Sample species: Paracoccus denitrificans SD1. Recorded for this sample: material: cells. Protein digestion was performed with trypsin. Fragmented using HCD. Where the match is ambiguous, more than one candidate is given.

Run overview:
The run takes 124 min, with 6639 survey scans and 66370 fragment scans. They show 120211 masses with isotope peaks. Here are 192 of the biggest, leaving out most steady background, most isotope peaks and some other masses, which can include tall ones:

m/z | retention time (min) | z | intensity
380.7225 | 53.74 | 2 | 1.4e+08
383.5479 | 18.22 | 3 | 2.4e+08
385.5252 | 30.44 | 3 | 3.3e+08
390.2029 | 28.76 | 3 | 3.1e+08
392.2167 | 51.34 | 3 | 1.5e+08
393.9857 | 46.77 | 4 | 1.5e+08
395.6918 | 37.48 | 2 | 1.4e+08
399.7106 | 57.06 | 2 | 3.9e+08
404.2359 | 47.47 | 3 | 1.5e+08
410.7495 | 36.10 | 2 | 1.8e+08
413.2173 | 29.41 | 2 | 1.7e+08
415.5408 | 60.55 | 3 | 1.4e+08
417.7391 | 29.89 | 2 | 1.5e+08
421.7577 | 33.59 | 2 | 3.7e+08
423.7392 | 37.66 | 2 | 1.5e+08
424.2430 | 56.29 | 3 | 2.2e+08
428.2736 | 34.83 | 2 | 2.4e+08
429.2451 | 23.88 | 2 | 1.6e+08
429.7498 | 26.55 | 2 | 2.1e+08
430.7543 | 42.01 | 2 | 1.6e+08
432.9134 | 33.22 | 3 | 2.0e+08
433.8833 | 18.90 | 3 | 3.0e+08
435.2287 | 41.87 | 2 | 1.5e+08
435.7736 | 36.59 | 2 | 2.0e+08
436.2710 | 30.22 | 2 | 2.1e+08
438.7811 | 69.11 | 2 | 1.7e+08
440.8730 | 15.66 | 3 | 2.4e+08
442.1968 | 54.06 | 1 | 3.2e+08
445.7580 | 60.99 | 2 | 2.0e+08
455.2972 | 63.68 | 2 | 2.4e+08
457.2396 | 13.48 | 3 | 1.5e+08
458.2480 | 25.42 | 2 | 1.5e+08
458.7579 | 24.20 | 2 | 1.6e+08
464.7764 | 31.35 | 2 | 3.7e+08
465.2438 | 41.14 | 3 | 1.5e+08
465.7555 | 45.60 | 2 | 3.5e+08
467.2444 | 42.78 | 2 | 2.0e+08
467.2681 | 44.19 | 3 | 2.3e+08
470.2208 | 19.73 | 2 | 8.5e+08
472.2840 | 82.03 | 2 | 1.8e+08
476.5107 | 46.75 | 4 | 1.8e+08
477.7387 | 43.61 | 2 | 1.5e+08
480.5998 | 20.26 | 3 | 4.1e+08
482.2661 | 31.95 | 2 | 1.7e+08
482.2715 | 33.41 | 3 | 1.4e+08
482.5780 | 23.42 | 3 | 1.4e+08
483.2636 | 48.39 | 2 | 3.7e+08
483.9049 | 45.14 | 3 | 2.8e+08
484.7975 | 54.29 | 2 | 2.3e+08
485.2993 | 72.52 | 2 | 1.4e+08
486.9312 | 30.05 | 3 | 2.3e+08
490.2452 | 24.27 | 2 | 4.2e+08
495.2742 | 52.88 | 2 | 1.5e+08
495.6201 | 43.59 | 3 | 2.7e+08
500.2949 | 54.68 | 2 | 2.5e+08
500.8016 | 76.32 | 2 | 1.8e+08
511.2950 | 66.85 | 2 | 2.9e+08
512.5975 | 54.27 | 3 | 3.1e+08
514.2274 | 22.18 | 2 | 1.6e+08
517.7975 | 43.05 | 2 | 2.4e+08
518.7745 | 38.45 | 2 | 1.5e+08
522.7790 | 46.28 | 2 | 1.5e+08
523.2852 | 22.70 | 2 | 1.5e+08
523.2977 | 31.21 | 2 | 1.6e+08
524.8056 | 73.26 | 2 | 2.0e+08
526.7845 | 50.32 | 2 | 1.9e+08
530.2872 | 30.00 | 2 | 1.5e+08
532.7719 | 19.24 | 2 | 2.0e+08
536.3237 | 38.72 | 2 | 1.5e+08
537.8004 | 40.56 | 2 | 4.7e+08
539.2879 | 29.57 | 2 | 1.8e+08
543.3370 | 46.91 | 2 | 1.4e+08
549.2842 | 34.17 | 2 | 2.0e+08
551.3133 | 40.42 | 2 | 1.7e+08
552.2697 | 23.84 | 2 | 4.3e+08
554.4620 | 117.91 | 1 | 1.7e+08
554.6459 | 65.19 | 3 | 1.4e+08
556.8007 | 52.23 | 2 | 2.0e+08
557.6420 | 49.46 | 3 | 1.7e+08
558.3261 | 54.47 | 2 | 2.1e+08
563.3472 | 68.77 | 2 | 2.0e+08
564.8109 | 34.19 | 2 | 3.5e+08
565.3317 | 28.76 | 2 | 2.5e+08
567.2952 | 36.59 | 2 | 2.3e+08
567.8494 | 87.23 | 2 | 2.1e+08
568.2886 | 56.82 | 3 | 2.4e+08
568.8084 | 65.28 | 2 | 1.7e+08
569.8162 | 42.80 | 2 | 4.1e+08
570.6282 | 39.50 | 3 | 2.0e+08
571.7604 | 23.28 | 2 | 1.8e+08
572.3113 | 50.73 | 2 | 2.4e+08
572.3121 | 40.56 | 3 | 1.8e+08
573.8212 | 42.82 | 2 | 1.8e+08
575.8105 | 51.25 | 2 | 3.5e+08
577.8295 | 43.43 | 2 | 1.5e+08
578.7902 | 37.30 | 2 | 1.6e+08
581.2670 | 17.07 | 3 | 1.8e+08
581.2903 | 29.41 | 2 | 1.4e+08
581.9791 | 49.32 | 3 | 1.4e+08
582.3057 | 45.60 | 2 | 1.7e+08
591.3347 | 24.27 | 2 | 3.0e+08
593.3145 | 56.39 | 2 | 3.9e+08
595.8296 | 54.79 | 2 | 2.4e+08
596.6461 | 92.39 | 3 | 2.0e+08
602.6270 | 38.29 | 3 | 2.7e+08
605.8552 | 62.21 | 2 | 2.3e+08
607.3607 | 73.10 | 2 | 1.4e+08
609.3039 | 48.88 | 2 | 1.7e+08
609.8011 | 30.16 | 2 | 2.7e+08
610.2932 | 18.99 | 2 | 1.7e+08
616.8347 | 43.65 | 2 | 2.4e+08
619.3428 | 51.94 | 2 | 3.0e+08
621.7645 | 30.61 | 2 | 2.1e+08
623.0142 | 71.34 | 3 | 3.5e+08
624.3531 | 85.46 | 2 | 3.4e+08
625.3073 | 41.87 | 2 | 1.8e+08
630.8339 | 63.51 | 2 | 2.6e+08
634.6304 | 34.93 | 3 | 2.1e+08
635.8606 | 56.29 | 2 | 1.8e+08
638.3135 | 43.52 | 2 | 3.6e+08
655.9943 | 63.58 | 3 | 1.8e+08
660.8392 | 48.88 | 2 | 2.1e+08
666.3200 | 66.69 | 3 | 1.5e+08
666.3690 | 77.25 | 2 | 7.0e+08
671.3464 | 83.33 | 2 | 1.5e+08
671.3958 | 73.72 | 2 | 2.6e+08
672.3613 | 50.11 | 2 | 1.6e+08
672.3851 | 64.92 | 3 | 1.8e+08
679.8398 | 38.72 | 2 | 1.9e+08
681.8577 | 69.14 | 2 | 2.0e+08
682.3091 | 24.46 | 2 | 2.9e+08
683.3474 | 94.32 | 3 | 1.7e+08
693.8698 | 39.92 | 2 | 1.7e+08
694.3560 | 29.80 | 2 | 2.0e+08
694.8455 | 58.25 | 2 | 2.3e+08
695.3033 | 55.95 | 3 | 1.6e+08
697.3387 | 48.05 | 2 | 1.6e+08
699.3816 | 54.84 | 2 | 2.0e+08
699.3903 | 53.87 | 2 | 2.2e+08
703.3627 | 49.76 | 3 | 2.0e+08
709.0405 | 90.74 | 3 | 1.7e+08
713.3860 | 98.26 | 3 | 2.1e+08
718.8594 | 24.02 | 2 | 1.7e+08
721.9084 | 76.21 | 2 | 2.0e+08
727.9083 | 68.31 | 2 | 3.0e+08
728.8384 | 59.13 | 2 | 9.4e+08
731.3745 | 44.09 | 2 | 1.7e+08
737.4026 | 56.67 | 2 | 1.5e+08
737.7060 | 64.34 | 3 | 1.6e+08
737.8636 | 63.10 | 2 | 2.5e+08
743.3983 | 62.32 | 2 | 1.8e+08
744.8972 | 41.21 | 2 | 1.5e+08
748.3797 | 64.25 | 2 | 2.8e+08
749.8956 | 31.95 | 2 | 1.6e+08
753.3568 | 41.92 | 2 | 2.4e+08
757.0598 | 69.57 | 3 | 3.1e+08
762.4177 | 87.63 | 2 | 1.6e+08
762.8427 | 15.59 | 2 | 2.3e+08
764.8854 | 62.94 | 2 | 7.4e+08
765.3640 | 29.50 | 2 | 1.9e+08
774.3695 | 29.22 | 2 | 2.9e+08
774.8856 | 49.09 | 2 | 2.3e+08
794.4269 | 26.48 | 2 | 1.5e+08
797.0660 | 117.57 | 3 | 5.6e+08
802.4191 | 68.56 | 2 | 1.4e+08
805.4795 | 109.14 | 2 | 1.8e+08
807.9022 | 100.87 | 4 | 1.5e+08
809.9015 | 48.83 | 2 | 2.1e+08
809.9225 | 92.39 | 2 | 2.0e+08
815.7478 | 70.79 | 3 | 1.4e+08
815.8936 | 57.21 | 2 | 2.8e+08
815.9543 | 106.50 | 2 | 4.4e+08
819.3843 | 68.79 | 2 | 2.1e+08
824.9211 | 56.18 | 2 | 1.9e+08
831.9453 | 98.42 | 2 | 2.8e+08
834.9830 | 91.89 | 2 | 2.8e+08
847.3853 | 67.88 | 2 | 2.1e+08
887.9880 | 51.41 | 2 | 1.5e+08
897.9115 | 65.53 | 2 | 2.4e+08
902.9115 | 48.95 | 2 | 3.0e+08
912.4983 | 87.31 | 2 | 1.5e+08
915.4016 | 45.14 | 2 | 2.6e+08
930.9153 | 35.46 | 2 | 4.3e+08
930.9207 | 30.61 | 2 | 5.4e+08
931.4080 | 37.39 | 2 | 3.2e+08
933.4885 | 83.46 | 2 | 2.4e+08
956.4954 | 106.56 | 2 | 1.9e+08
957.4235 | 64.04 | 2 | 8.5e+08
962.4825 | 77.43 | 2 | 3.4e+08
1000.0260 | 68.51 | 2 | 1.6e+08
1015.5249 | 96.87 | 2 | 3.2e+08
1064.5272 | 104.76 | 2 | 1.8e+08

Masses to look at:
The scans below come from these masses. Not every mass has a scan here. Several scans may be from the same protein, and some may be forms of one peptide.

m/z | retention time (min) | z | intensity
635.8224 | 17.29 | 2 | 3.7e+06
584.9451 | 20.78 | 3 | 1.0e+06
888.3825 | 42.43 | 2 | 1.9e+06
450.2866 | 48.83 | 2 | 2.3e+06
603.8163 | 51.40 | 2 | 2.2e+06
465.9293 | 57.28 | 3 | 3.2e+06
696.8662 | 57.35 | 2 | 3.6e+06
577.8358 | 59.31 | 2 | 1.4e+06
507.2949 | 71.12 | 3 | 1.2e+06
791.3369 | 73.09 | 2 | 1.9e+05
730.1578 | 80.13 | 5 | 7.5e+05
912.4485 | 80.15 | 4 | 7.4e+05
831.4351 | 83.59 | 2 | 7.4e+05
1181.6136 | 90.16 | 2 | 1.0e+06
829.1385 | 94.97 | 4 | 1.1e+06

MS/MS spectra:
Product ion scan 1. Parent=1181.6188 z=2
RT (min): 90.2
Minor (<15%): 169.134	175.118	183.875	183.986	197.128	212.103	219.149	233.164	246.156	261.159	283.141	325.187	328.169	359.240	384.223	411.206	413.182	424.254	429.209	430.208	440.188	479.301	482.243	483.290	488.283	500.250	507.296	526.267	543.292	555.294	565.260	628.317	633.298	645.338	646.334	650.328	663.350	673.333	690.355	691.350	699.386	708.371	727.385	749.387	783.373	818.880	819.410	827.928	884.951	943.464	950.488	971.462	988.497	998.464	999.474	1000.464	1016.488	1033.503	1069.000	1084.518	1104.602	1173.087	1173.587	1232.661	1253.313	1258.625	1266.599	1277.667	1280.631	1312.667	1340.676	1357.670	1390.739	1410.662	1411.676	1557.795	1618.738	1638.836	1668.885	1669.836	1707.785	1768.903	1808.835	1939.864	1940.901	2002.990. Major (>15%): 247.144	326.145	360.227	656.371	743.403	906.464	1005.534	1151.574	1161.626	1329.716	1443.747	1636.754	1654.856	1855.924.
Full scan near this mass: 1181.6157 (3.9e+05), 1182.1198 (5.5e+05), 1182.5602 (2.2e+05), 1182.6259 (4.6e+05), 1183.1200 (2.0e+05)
Fragment annotation: 175.118 [y1]; 212.103 [internal-NP]; 219.149 [a2]; 233.164 [internal-FL-CO]; 246.156 [y2]; 247.144 [b2]; 261.159 [internal-FL]; 283.141 [internal-NPA]; 326.145 [internal-NPN]; 359.240 [y3]; 360.227 [b3]; 440.188 [internal-NPNN]; 479.301 [a4]; 488.283 [y4]; 507.296 [b4]; 656.371 [y6]; 690.355 [b6-H2O]; 691.350 [b6-NH3]; 708.371 [b6]; 743.403 [y7]; 819.410 [y16-NH3++]; 827.928 [y16++]; 884.951 [y17++]; 906.464 [y8]; 1005.534 [y9]; 1016.488 [b9-NH3]; 1033.503 [b9]; 1104.602 [y10]; 1161.626 [y11]; 1173.087 [precursor-NH3++]; 1173.587 [precursor-NH3++ isotope]; 1232.661 [y12]; 1258.625 [b12]; 1329.716 [y13]; 1443.747 [y14]; 1557.795 [y15]; 1654.856 [y16]; 1768.903 [y17]; 1855.924 [y18]; 2002.990 [y19]
Peptide call: VFLFSNPNNPAGVVYSPAEIAR
Assignment confidence: high
From: aspartate transaminase (Pden_3422, A1B7J9)
Probably co-isolated: AGVPVMTAPEGSDPASLAFDAMTK [z=2] - 325.187 [b4]; 424.254 [b5]; 555.294 [b6]; 565.260 [y5]; 783.373 [y7]; 1151.574 [y11]; 1266.599 [y12]; 1410.662 [y14]; 1636.754 [y16]; 1707.785 [y17]; 1808.835 [y18]; 1939.864 [y19]

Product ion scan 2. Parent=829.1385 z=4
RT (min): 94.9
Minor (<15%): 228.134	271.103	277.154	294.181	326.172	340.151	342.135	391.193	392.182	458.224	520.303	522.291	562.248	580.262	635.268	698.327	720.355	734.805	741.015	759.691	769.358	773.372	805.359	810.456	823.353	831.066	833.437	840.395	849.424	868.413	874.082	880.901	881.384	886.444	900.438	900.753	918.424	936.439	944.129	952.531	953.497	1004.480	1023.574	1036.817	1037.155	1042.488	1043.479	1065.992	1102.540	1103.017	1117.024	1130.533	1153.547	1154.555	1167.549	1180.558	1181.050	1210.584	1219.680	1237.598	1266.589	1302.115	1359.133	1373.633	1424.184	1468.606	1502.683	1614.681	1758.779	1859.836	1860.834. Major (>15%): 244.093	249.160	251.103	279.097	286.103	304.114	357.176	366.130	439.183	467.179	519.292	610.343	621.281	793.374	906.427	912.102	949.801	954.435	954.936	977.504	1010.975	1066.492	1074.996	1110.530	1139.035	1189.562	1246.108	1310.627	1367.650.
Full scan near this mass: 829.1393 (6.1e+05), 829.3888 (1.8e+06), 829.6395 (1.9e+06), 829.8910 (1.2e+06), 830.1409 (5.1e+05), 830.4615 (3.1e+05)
Fragment annotation: no assignments
Peptide call: no confident match

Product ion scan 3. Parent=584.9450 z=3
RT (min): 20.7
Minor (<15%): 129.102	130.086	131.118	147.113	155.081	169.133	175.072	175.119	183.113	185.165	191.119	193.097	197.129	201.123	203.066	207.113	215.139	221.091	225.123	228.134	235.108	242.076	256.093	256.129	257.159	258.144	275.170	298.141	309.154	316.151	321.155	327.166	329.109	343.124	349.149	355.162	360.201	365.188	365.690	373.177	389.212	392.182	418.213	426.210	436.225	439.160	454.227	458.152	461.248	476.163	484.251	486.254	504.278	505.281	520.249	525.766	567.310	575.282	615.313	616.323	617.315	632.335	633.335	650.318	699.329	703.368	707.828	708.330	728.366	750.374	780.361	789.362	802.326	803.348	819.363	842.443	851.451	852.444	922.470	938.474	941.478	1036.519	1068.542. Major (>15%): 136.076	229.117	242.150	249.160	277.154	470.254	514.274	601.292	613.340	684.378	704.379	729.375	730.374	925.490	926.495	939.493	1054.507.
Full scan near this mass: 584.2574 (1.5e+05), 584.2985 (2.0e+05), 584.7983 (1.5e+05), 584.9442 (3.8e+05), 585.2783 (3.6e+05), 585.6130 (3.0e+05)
Fragment annotation: no assignments
Peptide call: unknown

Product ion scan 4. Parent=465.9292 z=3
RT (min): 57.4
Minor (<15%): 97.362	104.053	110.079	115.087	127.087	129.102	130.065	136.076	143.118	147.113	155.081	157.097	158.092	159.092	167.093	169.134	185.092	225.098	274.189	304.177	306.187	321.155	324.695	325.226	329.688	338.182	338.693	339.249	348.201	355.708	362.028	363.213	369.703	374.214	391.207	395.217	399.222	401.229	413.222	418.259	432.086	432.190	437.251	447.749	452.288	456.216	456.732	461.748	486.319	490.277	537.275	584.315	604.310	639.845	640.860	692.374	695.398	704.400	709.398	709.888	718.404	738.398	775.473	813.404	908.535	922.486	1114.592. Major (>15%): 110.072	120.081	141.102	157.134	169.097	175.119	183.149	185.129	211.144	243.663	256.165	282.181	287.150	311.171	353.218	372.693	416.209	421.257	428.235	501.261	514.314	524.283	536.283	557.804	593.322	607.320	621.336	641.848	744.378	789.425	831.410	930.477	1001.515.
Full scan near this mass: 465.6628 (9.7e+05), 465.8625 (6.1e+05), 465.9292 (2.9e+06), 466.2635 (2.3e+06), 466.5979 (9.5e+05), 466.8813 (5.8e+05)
Fragment annotation: 110.072 [immonium H]; 120.081 [immonium F]; 141.102 [internal-PA-CO]; 157.134 [internal-AL-CO]; 158.092 [y1-NH3]; 169.097 [internal-PA]; 175.119 [y1]; 183.149 [a2]; 185.129 [internal-AL]; 211.144 [b2]; 225.098 [internal-SH]; 256.165 [internal-ALA]; 274.189 [y2]; 282.181 [b3]; 353.218 [internal-PALA]; 372.693 [y6++]; 416.209 [y7++]; 421.257 [y3]; 428.235 [y12+++]; 452.288 [internal-PALAV]; 501.261 [y9++]; 536.283 [y4]; 557.804 [y10++]; 584.315 [y11-H2O++]; 593.322 [y11++]; 607.320 [y5]; 641.848 [y12++]; 744.378 [y6]; 813.404 [y7-H2O]; 831.410 [y7]; 930.477 [y8]; 1001.515 [y9]; 1114.592 [y10]
Peptide call: LPALAVSHADFVR
Assignment confidence: very high
From: aspartate transaminase (Pden_3422, A1B7J9)
Probably co-isolated: FRPIPSPIHPVGHVPAPSVYR [z=5] - 304.177 [b2]; 338.182 [y2]; 401.229 [b3]; 437.251 [y3]; 514.314 [b4]; 524.283 [y4]; 621.336 [y5]; 692.374 [y6]; 789.425 [y7]; 908.535 [b8]

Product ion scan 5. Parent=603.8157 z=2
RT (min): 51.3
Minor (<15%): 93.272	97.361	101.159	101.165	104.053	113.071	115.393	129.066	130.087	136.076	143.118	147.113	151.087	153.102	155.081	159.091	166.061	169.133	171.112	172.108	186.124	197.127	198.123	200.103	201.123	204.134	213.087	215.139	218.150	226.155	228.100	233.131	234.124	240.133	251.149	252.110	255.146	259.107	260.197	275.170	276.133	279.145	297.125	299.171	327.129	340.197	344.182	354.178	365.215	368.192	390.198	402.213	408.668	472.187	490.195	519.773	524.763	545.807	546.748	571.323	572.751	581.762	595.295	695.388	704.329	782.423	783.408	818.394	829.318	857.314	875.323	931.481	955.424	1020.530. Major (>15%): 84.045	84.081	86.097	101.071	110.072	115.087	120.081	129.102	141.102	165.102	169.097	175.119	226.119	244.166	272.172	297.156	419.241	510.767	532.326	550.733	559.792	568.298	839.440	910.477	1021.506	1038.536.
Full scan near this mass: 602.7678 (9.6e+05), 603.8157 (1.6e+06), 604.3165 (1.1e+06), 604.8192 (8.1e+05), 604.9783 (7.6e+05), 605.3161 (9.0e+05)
Fragment annotation: 84.045 [immonium Q-NH3]; 86.097 [immonium L/I]; 101.071 [immonium Q]; 120.081 [immonium F]; 129.066 [internal-AG]; 136.076 [immonium Y]; 141.102 [a2]; 151.087 [b2-H2O]; 169.097 [b2]; 172.108 [internal-QA-CO]; 175.119 [y1]; 198.123 [internal-PQ-CO]; 200.103 [internal-QA]; 226.119 [internal-PQ]; 255.146 [y2-NH3]; 272.172 [y2]; 279.145 [b3-H2O]; 297.156 [b3]; 340.197 [a4]; 354.178 [internal-PQAG]; 368.192 [b4]; 402.213 [y3-NH3]; 419.241 [y3]; 510.767 [y9-H2O++]; 519.773 [y9++]; 532.326 [y4]; 568.298 [y10++]; 695.388 [y5]; 782.423 [y6]; 839.440 [y7]; 910.477 [y8]; 1020.530 [y9-H2O]; 1021.506 [y9-NH3]; 1038.536 [y9]
Peptide call: APQAGSYLFPR
Assignment confidence: very high
From: aspartate transaminase (Pden_3422, A1B7J9)

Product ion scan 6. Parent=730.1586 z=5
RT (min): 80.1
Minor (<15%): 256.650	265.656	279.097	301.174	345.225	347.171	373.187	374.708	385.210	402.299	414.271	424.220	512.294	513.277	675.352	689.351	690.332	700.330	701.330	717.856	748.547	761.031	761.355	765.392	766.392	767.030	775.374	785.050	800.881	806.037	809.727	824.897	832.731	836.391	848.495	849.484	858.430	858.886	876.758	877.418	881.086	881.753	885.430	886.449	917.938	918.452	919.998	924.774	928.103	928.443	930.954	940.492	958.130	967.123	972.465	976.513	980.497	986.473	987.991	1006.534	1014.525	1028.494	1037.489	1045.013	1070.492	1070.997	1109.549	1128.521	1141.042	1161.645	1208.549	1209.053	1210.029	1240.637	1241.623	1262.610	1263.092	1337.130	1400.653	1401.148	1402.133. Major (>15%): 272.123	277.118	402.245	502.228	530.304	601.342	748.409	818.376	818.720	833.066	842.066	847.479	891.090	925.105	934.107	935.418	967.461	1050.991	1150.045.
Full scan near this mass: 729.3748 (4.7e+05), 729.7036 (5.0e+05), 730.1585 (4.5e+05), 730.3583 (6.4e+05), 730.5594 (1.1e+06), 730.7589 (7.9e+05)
Fragment annotation: 265.656 [y5++]; 272.123 [b3]; 277.118 [internal-FE]; 301.174 [y6++]; 345.225 [y3]; 347.171 [internal-FAQ]; 373.187 [internal-PGAF]; 374.708 [y7++]; 385.210 [b4]; 402.245 [y4]; 424.220 [internal-PTPGA]; 502.228 [internal-PGAFE]; 513.277 [y5-NH3]; 530.304 [y5]; 601.342 [y6]; 689.351 [b13++]; 717.856 [b14++]; 748.409 [y7]; 765.392 [y15-NH3++]; 767.030 [b22+++]; 775.374 [b15++]; 824.897 [b16++]; 842.066 [b25+++]; 847.479 [y8]; 881.086 [y25+++]; 891.090 [b26+++]; 917.938 [b18++]; 934.107 [b27+++]; 967.123 [b28+++]; 967.461 [b28+++ isotope]; 976.513 [y9]; 986.473 [b19++]; 1006.534 [b10]; 1050.991 [b20++]; 1141.042 [b22-H2O++]; 1150.045 [b22++]; 1240.637 [b12]; 1262.610 [b25++]; 1400.653 [b27++]; 1401.148 [b27++ isotope]
Peptide call: GDVLPGRPVDFSHGDVDAHEPTPGAFEVFAQGVAR
Assignment confidence: very high
From: aspartate transaminase (Pden_3422, A1B7J9)

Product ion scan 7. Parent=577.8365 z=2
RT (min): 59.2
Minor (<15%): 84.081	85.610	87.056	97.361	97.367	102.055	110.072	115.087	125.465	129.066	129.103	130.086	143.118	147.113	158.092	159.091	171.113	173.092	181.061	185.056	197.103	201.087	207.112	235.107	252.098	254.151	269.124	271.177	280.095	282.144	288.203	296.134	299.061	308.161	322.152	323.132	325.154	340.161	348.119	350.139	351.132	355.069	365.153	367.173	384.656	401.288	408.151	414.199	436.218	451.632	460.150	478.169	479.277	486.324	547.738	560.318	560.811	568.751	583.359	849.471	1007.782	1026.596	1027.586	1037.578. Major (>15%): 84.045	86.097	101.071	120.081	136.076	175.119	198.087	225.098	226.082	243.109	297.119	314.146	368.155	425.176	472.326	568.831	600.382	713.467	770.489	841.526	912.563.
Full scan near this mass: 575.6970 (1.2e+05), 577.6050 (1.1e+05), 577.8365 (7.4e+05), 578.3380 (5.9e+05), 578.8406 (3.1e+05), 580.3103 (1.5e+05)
Fragment annotation: 84.045 [immonium Q-NH3]; 86.097 [immonium L/I]; 87.056 [immonium N]; 101.071 [a1]; 129.066 [internal-AG]; 143.118 [internal-GI-CO]; 158.092 [y1-NH3]; 171.113 [internal-GI]; 175.119 [y1]; 225.098 [b2-H2O]; 226.082 [b2-NH3]; 243.109 [b2]; 271.177 [y2-NH3]; 288.203 [y2]; 296.134 [b3-H2O]; 297.119 [b3-NH3]; 314.146 [b3]; 367.173 [b4-H2O]; 368.155 [b4-NH3]; 401.288 [y3]; 425.176 [b5-NH3]; 472.326 [y4]; 568.831 [precursor-H2O++]; 583.359 [y5-NH3]; 600.382 [y5]; 713.467 [y6]; 770.489 [y7]; 841.526 [y8]; 912.563 [y9]; 1026.596 [y10]
Peptide call: QNAAGIQALLR
Assignment confidence: very high
From: aspartate transaminase (Pden_3422, A1B7J9)

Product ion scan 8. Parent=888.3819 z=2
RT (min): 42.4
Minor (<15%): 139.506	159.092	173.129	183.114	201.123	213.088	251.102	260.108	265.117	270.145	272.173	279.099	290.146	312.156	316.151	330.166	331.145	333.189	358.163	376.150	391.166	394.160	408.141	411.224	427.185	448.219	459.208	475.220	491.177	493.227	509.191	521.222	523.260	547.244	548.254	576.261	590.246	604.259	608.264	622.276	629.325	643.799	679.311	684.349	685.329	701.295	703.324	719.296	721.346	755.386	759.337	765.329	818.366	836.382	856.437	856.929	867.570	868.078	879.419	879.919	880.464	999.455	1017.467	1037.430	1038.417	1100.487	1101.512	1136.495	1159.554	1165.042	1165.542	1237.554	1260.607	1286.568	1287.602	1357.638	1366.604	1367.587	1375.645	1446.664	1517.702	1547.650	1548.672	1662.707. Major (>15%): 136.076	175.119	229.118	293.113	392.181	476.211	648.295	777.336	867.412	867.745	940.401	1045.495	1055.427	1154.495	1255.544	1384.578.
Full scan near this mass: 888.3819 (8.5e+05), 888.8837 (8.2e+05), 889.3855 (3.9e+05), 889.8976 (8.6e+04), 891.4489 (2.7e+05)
Fragment annotation: 136.076 [immonium Y]; 175.119 [y1]; 201.123 [a2]; 229.118 [b2]; 251.102 [internal-DY-CO]; 265.117 [internal-YE-CO]; 279.099 [internal-DY]; 290.146 [y2]; 293.113 [internal-YE]; 312.156 [internal-ETV-H2O]; 316.151 [internal-TVD]; 330.166 [internal-ETV]; 376.150 [internal-YET-H2O]; 392.181 [b3]; 394.160 [internal-YET]; 408.141 [internal-DYE]; 476.211 [y4]; 493.227 [a4]; 509.191 [internal-DYET]; 521.222 [b4]; 547.244 [y5]; 604.259 [b5-H2O]; 622.276 [b5]; 648.295 [y6]; 703.324 [b6-H2O]; 721.346 [b6]; 759.337 [y7-H2O]; 765.329 [y13-H2O++]; 777.336 [y7]; 818.366 [b7-H2O]; 940.401 [y8]; 1037.430 [y9-H2O]; 1055.427 [y9]; 1136.495 [y10-H2O]; 1154.495 [y10]; 1255.544 [y11]; 1384.578 [y12]; 1547.650 [y13]
Peptide call: LDYETVDYETAGEDR
Assignment confidence: very high
From: aspartate transaminase (Pden_3422, A1B7J9)

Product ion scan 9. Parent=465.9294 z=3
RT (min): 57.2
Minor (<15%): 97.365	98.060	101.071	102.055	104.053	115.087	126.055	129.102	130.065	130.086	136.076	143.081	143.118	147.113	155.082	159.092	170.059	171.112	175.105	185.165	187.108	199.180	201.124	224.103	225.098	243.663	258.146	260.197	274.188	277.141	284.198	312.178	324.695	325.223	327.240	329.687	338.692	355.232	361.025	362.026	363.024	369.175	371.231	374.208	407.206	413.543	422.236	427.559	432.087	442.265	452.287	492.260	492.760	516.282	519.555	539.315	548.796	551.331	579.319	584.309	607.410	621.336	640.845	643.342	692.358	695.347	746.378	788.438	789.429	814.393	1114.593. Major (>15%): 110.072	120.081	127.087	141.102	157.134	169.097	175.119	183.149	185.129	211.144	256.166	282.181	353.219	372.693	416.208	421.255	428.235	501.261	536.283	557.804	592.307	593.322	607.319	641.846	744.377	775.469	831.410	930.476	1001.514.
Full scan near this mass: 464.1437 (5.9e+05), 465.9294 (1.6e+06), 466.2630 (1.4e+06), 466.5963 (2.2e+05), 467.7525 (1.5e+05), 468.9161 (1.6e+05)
Same precursor as scan 4 and at about the same time. Recurring here: that scan's y8, y9, y9++, y10, y10++, y11++, y12++ and y12+++.
Fragment annotation: 110.072 [immonium H]; 120.081 [immonium F]; 141.102 [internal-PA-CO]; 143.118 [internal-AV-CO]; 157.134 [internal-AL-CO]; 169.097 [internal-PA]; 171.112 [internal-AV]; 175.119 [y1]; 183.149 [a2]; 185.129 [internal-AL]; 187.108 [internal-VS]; 211.144 [b2]; 225.098 [internal-SH]; 256.166 [internal-ALA]; 258.146 [internal-AVS]; 274.188 [y2]; 282.181 [b3]; 284.198 [internal-LAV]; 353.219 [internal-PALA]; 355.232 [internal-ALAV]; 371.231 [internal-LAVS]; 372.693 [y6++]; 407.206 [y7-H2O++]; 416.208 [y7++]; 421.255 [y3]; 428.235 [y12+++]; 452.287 [internal-PALAV]; 492.260 [y9-H2O++]; 501.261 [y9++]; 536.283 [y4]; 539.315 [internal-PALAVS]; 548.796 [y10-H2O++]; 557.804 [y10++]; 593.322 [y11++]; 607.319 [y5]; 641.846 [y12++]; 744.377 [y6]; 831.410 [y7]; 930.476 [y8]; 1001.514 [y9]; 1114.593 [y10]
Peptide call: LPALAVSHADFVR
Assignment confidence: very high
From: aspartate transaminase (Pden_3422, A1B7J9)

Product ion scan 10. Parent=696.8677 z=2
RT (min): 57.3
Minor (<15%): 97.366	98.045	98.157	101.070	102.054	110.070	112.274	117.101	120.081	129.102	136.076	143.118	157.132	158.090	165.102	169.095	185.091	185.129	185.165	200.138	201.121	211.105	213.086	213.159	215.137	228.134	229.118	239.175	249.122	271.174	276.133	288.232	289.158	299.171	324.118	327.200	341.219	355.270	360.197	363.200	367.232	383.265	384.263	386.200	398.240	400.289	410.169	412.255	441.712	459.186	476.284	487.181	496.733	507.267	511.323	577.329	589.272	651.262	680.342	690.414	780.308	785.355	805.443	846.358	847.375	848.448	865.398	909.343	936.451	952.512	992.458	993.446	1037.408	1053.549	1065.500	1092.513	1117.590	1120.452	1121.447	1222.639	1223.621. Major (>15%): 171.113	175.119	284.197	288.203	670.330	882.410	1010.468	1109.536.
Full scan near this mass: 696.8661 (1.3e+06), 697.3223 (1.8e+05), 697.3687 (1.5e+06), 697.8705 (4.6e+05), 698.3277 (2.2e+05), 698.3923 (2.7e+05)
Fragment annotation: 101.070 [immonium Q]; 120.081 [immonium F]; 136.076 [immonium Y]; 143.118 [a2]; 157.132 [internal-AI-CO]; 158.090 [y1-NH3]; 171.113 [b2]; 175.119 [y1]; 185.091 [internal-PD-CO]; 185.129 [internal-AI]; 185.165 [internal-IV-CO]; 200.138 [internal-VQ-CO]; 213.086 [internal-PD]; 213.159 [internal-IV]; 228.134 [internal-VQ]; 284.197 [b3]; 289.158 [y2]; 341.219 [internal-IVQ]; 355.270 [a4]; 360.197 [y3]; 383.265 [b4]; 412.255 [internal-AIVQ]; 441.712 [y7++]; 496.733 [y8-H2O++]; 507.267 [y4]; 511.323 [b5]; 670.330 [y5]; 785.355 [y6]; 882.410 [y7]; 992.458 [y8-H2O]; 993.446 [y8-NH3]; 1010.468 [y8]; 1092.513 [y9-NH3]; 1109.536 [y9]
Peptide call: VAIVQPDYFANR
Assignment confidence: very high
From: aspartate transaminase (Pden_3422, A1B7J9)

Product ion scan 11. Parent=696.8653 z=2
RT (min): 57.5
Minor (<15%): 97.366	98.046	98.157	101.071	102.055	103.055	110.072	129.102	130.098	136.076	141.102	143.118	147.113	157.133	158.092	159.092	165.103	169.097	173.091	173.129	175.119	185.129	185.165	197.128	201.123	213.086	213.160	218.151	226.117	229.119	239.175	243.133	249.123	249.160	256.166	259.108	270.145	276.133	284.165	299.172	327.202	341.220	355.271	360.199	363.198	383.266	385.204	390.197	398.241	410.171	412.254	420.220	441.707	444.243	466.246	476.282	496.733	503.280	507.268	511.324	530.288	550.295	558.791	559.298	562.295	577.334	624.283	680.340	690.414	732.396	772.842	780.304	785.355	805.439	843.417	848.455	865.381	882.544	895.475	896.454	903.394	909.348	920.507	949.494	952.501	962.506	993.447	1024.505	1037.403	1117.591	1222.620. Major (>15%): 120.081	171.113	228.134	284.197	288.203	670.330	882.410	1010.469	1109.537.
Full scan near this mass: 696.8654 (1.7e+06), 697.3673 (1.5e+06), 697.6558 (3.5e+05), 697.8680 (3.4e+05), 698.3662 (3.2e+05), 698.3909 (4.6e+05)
Same precursor as scan 10 and at about the same time. Recurring here: scan 10's y3, y4, y5, y6, y7, y7++, y8 and y9.
Fragment annotation: 101.071 [immonium Q]; 120.081 [immonium F]; 136.076 [immonium Y]; 143.118 [a2]; 157.133 [internal-AI-CO]; 158.092 [y1-NH3]; 171.113 [b2]; 175.119 [y1]; 185.129 [internal-AI]; 185.165 [internal-IV-CO]; 213.086 [internal-PD]; 213.160 [internal-IV]; 226.117 [internal-QP]; 228.134 [internal-VQ]; 284.197 [b3]; 341.220 [internal-IVQ]; 355.271 [a4]; 360.199 [y3]; 383.266 [b4]; 412.254 [internal-AIVQ]; 441.707 [y7++]; 496.733 [y8-H2O++]; 507.268 [y4]; 511.324 [b5]; 670.330 [y5]; 785.355 [y6]; 865.381 [y7-NH3]; 882.410 [y7]; 993.447 [y8-NH3]; 1010.469 [y8]; 1109.537 [y9]; 1222.620 [y10]
Peptide call: VAIVQPDYFANR
Assignment confidence: very high
From: aspartate transaminase (Pden_3422, A1B7J9)

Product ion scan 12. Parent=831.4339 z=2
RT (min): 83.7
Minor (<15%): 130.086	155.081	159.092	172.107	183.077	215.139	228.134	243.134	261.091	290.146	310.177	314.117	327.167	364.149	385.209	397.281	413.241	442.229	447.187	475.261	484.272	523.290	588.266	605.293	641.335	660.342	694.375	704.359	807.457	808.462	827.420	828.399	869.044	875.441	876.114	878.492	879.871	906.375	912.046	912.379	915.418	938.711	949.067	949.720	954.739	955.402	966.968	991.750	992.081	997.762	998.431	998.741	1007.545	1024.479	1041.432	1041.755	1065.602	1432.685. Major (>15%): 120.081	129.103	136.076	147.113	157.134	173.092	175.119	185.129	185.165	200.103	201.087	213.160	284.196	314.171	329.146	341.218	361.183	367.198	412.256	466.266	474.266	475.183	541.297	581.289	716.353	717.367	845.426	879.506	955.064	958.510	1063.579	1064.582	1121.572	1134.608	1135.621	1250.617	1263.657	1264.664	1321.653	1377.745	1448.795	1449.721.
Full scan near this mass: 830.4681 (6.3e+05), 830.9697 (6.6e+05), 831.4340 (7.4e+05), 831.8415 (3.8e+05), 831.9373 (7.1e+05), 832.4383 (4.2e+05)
Fragment annotation: 136.076 [immonium Y]; 157.134 [internal-LA-CO]; 159.092 [immonium W]; 172.107 [internal-QA-CO]; 173.092 [internal-AE-CO]; 175.119 [y1]; 183.077 [internal-AE-H2O]; 185.129 [internal-LA]; 185.165 [a2]; 200.103 [internal-QA]; 201.087 [internal-AE]; 213.160 [b2]; 228.134 [internal-VQ]; 290.146 [y2]; 329.146 [internal-QAE]; 341.218 [b3]; 361.183 [y3]; 364.149 [internal-AEY]; 412.256 [b4]; 474.266 [y4]; 523.290 [b5-H2O]; 541.297 [b5]; 660.342 [y5]; 704.359 [b6]; 716.353 [y12-H2O++]; 717.367 [y6]; 827.420 [y7-H2O]; 828.399 [y7-NH3]; 845.426 [y7]; 958.510 [y8]; 1121.572 [y9]; 1250.617 [y10]; 1321.653 [y11]; 1432.685 [y12-NH3]; 1449.721 [y12]
Peptide call: LVQAEYLQGWLADR
Assignment confidence: very high
From: Oxidoreductase domain protein (Pden_4768, A1BBD5)
Probably co-isolated: VIAIEAGQAIIDVGYK [z=2] - 147.113 [y1]; 284.196 [b3]; 310.177 [y2]; 367.198 [y3]; 397.281 [b4]; 466.266 [y4]; 581.289 [y5]; 694.375 [y6]; 807.457 [y7]; 878.492 [y8]; 1063.579 [y10]; 1134.608 [y11]; 1263.657 [y12]

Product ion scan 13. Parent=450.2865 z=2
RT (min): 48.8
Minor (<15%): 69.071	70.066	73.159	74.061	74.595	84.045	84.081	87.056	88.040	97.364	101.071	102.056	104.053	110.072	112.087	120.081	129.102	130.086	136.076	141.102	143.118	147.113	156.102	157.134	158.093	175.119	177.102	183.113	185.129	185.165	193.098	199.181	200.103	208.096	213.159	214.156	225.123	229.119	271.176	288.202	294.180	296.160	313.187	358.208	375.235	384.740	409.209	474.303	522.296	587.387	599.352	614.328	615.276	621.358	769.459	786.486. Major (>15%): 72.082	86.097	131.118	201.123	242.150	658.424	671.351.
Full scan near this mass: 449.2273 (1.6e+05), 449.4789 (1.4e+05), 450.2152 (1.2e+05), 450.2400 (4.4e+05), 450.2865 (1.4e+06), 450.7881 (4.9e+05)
Fragment annotation: 72.082 [immonium V]; 84.045 [immonium Q-NH3]; 86.097 [immonium L/I]; 101.071 [immonium Q]; 112.087 [immonium R-NH3]; 157.134 [internal-AI-CO]; 158.093 [y1-NH3]; 175.119 [y1]; 183.113 [internal-SL-H2O]; 185.129 [internal-AI]; 185.165 [internal-IV-CO]; 200.103 [internal-QA]; 201.123 [internal-SL]; 213.159 [internal-IV]; 214.156 [a2]; 225.123 [b2-NH3]; 242.150 [b2]; 271.176 [y2-NH3]; 288.202 [y2]; 296.160 [b3-NH3]; 313.187 [b3]; 358.208 [y3-NH3]; 375.235 [y3]; 384.740 [y7-H2O++]; 474.303 [y4]; 587.387 [y5]; 658.424 [y6]; 769.459 [y7-NH3]; 786.486 [y7]
Peptide call: LQAIVSLR
Assignment confidence: very high
From: aspartate transaminase (Pden_3422, A1B7J9)
Probably co-isolated: AKDGDQIVIDFK [z=3] - 147.113 [y1]; 294.180 [y2]; 409.209 [y3]; 522.296 [y4]; 615.276 [b6]; 621.358 [y5]

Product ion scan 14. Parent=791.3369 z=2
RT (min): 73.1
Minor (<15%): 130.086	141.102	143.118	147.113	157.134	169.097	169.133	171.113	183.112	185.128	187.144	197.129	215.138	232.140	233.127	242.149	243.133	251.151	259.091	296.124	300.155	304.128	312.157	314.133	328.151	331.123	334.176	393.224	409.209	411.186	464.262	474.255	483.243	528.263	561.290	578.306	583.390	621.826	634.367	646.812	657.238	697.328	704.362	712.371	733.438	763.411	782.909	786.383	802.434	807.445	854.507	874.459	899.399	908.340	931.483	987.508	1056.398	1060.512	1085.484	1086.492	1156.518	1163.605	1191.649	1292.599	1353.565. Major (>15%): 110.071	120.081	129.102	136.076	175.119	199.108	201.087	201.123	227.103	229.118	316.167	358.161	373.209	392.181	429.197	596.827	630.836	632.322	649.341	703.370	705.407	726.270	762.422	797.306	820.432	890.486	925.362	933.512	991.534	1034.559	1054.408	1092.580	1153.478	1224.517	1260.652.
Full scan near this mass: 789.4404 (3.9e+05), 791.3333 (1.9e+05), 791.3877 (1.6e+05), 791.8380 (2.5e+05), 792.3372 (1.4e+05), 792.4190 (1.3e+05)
Fragment annotation: no assignments
Peptide call: unidentified
Several fragments fit a peptide of similar m/z: LDYVTTQIAAQFGR [z=2] - 175.119 [y1]; 229.118 [b2]; 232.140 [y2]; 392.181 [b3]; 578.306 [y5]; 649.341 [y6]; 762.422 [y7]; 890.486 [y8]; 991.534 [y9]; 1092.580 [y10]; 1191.649 [y11]

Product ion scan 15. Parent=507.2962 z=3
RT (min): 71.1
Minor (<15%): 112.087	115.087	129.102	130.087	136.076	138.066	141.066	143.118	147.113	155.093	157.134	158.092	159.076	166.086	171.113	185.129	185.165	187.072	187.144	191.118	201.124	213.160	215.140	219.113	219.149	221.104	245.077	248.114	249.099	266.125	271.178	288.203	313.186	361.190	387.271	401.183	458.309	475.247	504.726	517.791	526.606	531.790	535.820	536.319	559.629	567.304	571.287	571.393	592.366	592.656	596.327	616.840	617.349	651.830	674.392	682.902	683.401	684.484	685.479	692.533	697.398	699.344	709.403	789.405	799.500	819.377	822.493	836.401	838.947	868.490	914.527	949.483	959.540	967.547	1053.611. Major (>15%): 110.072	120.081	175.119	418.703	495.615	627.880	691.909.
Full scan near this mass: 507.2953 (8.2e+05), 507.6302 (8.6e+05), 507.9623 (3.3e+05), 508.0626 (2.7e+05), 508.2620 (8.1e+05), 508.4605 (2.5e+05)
Fragment annotation: 110.072 [immonium H]; 112.087 [immonium R-NH3]; 143.118 [internal-AV-CO]; 157.134 [internal-AI-CO]; 158.092 [y1-NH3]; 171.113 [internal-AV]; 175.119 [y1]; 185.129 [internal-AI]; 185.165 [internal-VL-CO]; 213.160 [internal-VL]; 248.114 [b2-H2O]; 249.099 [b2-NH3]; 266.125 [b2]; 271.178 [y2-NH3]; 288.203 [y2]; 313.186 [internal-QAI]; 361.190 [b6++]; 387.271 [y3]; 418.703 [b7++]; 458.309 [y4]; 475.247 [b8++]; 531.790 [b9++]; 535.820 [y9++]; 536.319 [y9++ isotope]; 567.304 [b10++]; 571.393 [y5]; 592.366 [y10++]; 616.840 [b11++]; 627.880 [y11++]; 682.902 [y12-H2O++]; 683.401 [y12-NH3++]; 684.484 [y6]; 691.909 [y12++]; 799.500 [y7]; 819.377 [b7-NH3]; 836.401 [b7]; 914.527 [y8]; 949.483 [b8]; 1053.611 [y9-NH3]
Peptide call: HQAIRDDLLAVLR
Assignment confidence: very high
From: aspartate transaminase (Pden_3422, A1B7J9)

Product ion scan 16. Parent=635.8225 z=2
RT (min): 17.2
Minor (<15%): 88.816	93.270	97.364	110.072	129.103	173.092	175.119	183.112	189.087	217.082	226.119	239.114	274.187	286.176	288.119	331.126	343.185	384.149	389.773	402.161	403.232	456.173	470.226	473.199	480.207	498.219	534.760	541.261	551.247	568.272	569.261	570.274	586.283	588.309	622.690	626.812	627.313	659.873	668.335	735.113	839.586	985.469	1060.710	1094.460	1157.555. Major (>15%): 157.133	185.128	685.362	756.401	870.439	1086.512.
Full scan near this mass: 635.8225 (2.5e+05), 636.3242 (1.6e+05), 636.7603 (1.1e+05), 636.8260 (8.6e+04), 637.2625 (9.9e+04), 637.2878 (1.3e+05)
Fragment annotation: 157.133 [a2]; 173.092 [internal-AT]; 175.119 [y1]; 185.128 [b2]; 189.087 [internal-TD-CO]; 217.082 [internal-TD]; 226.119 [internal-APG]; 274.187 [y2]; 286.176 [b3]; 288.119 [internal-ATD]; 331.126 [internal-TDN]; 343.185 [y6++]; 402.161 [internal-ATDN]; 403.232 [y3]; 498.219 [b5-NH3]; 534.760 [y10-H2O++]; 568.272 [b6-H2O]; 569.261 [b6-NH3]; 570.274 [y11-H2O++]; 586.283 [b6]; 588.309 [y5]; 626.812 [precursor-H2O++]; 627.313 [precursor-NH3++]; 668.335 [y6-NH3]; 685.362 [y6]; 756.401 [y7]; 870.439 [y8]; 985.469 [y9]; 1086.512 [y10]; 1157.555 [y11]
Peptide call: LATDNAPGQEVR
Assignment confidence: very high
From: aspartate transaminase (Pden_3422, A1B7J9)

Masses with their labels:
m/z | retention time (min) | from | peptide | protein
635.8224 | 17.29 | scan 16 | LATDNAPGQEVR | aspartate transaminase (A1B7J9)
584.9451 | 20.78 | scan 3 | unknown | -
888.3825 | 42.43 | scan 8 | LDYETVDYETAGEDR | aspartate transaminase (A1B7J9)
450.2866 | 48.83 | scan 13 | LQAIVSLR | aspartate transaminase (A1B7J9)
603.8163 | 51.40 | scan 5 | APQAGSYLFPR | aspartate transaminase (A1B7J9)
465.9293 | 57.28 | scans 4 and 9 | LPALAVSHADFVR | aspartate transaminase (A1B7J9)
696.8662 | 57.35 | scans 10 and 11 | VAIVQPDYFANR | aspartate transaminase (A1B7J9)
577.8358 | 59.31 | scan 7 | QNAAGIQALLR | aspartate transaminase (A1B7J9)
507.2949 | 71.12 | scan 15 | HQAIRDDLLAVLR | aspartate transaminase (A1B7J9)
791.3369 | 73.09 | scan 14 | unknown | -
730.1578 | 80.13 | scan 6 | GDVLPGRPVDFSHGDVDAHEPTPGAFEVFAQGVAR | aspartate transaminase (A1B7J9)
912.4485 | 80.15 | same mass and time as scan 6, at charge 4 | GDVLPGRPVDFSHGDVDAHEPTPGAFEVFAQGVAR | aspartate transaminase (A1B7J9)
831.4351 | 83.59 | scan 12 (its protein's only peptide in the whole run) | LVQAEYLQGWLADR | Oxidoreductase domain protein (A1BBD5) (rests on one peptide)
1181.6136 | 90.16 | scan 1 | VFLFSNPNNPAGVVYSPAEIAR | aspartate transaminase (A1B7J9)
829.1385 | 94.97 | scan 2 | unknown | -

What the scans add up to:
- Scans 1, 4, 5, 6, 7, 8, 9, 10, 11, 13, 15 and 16: 10 peptides of aspartate transaminase (Pden_3422, A1B7J9). These scans cover residues 10-67, 128-139, 154-168, 186-207, 281-288, 315-327 and 336-359 of its 410 residues.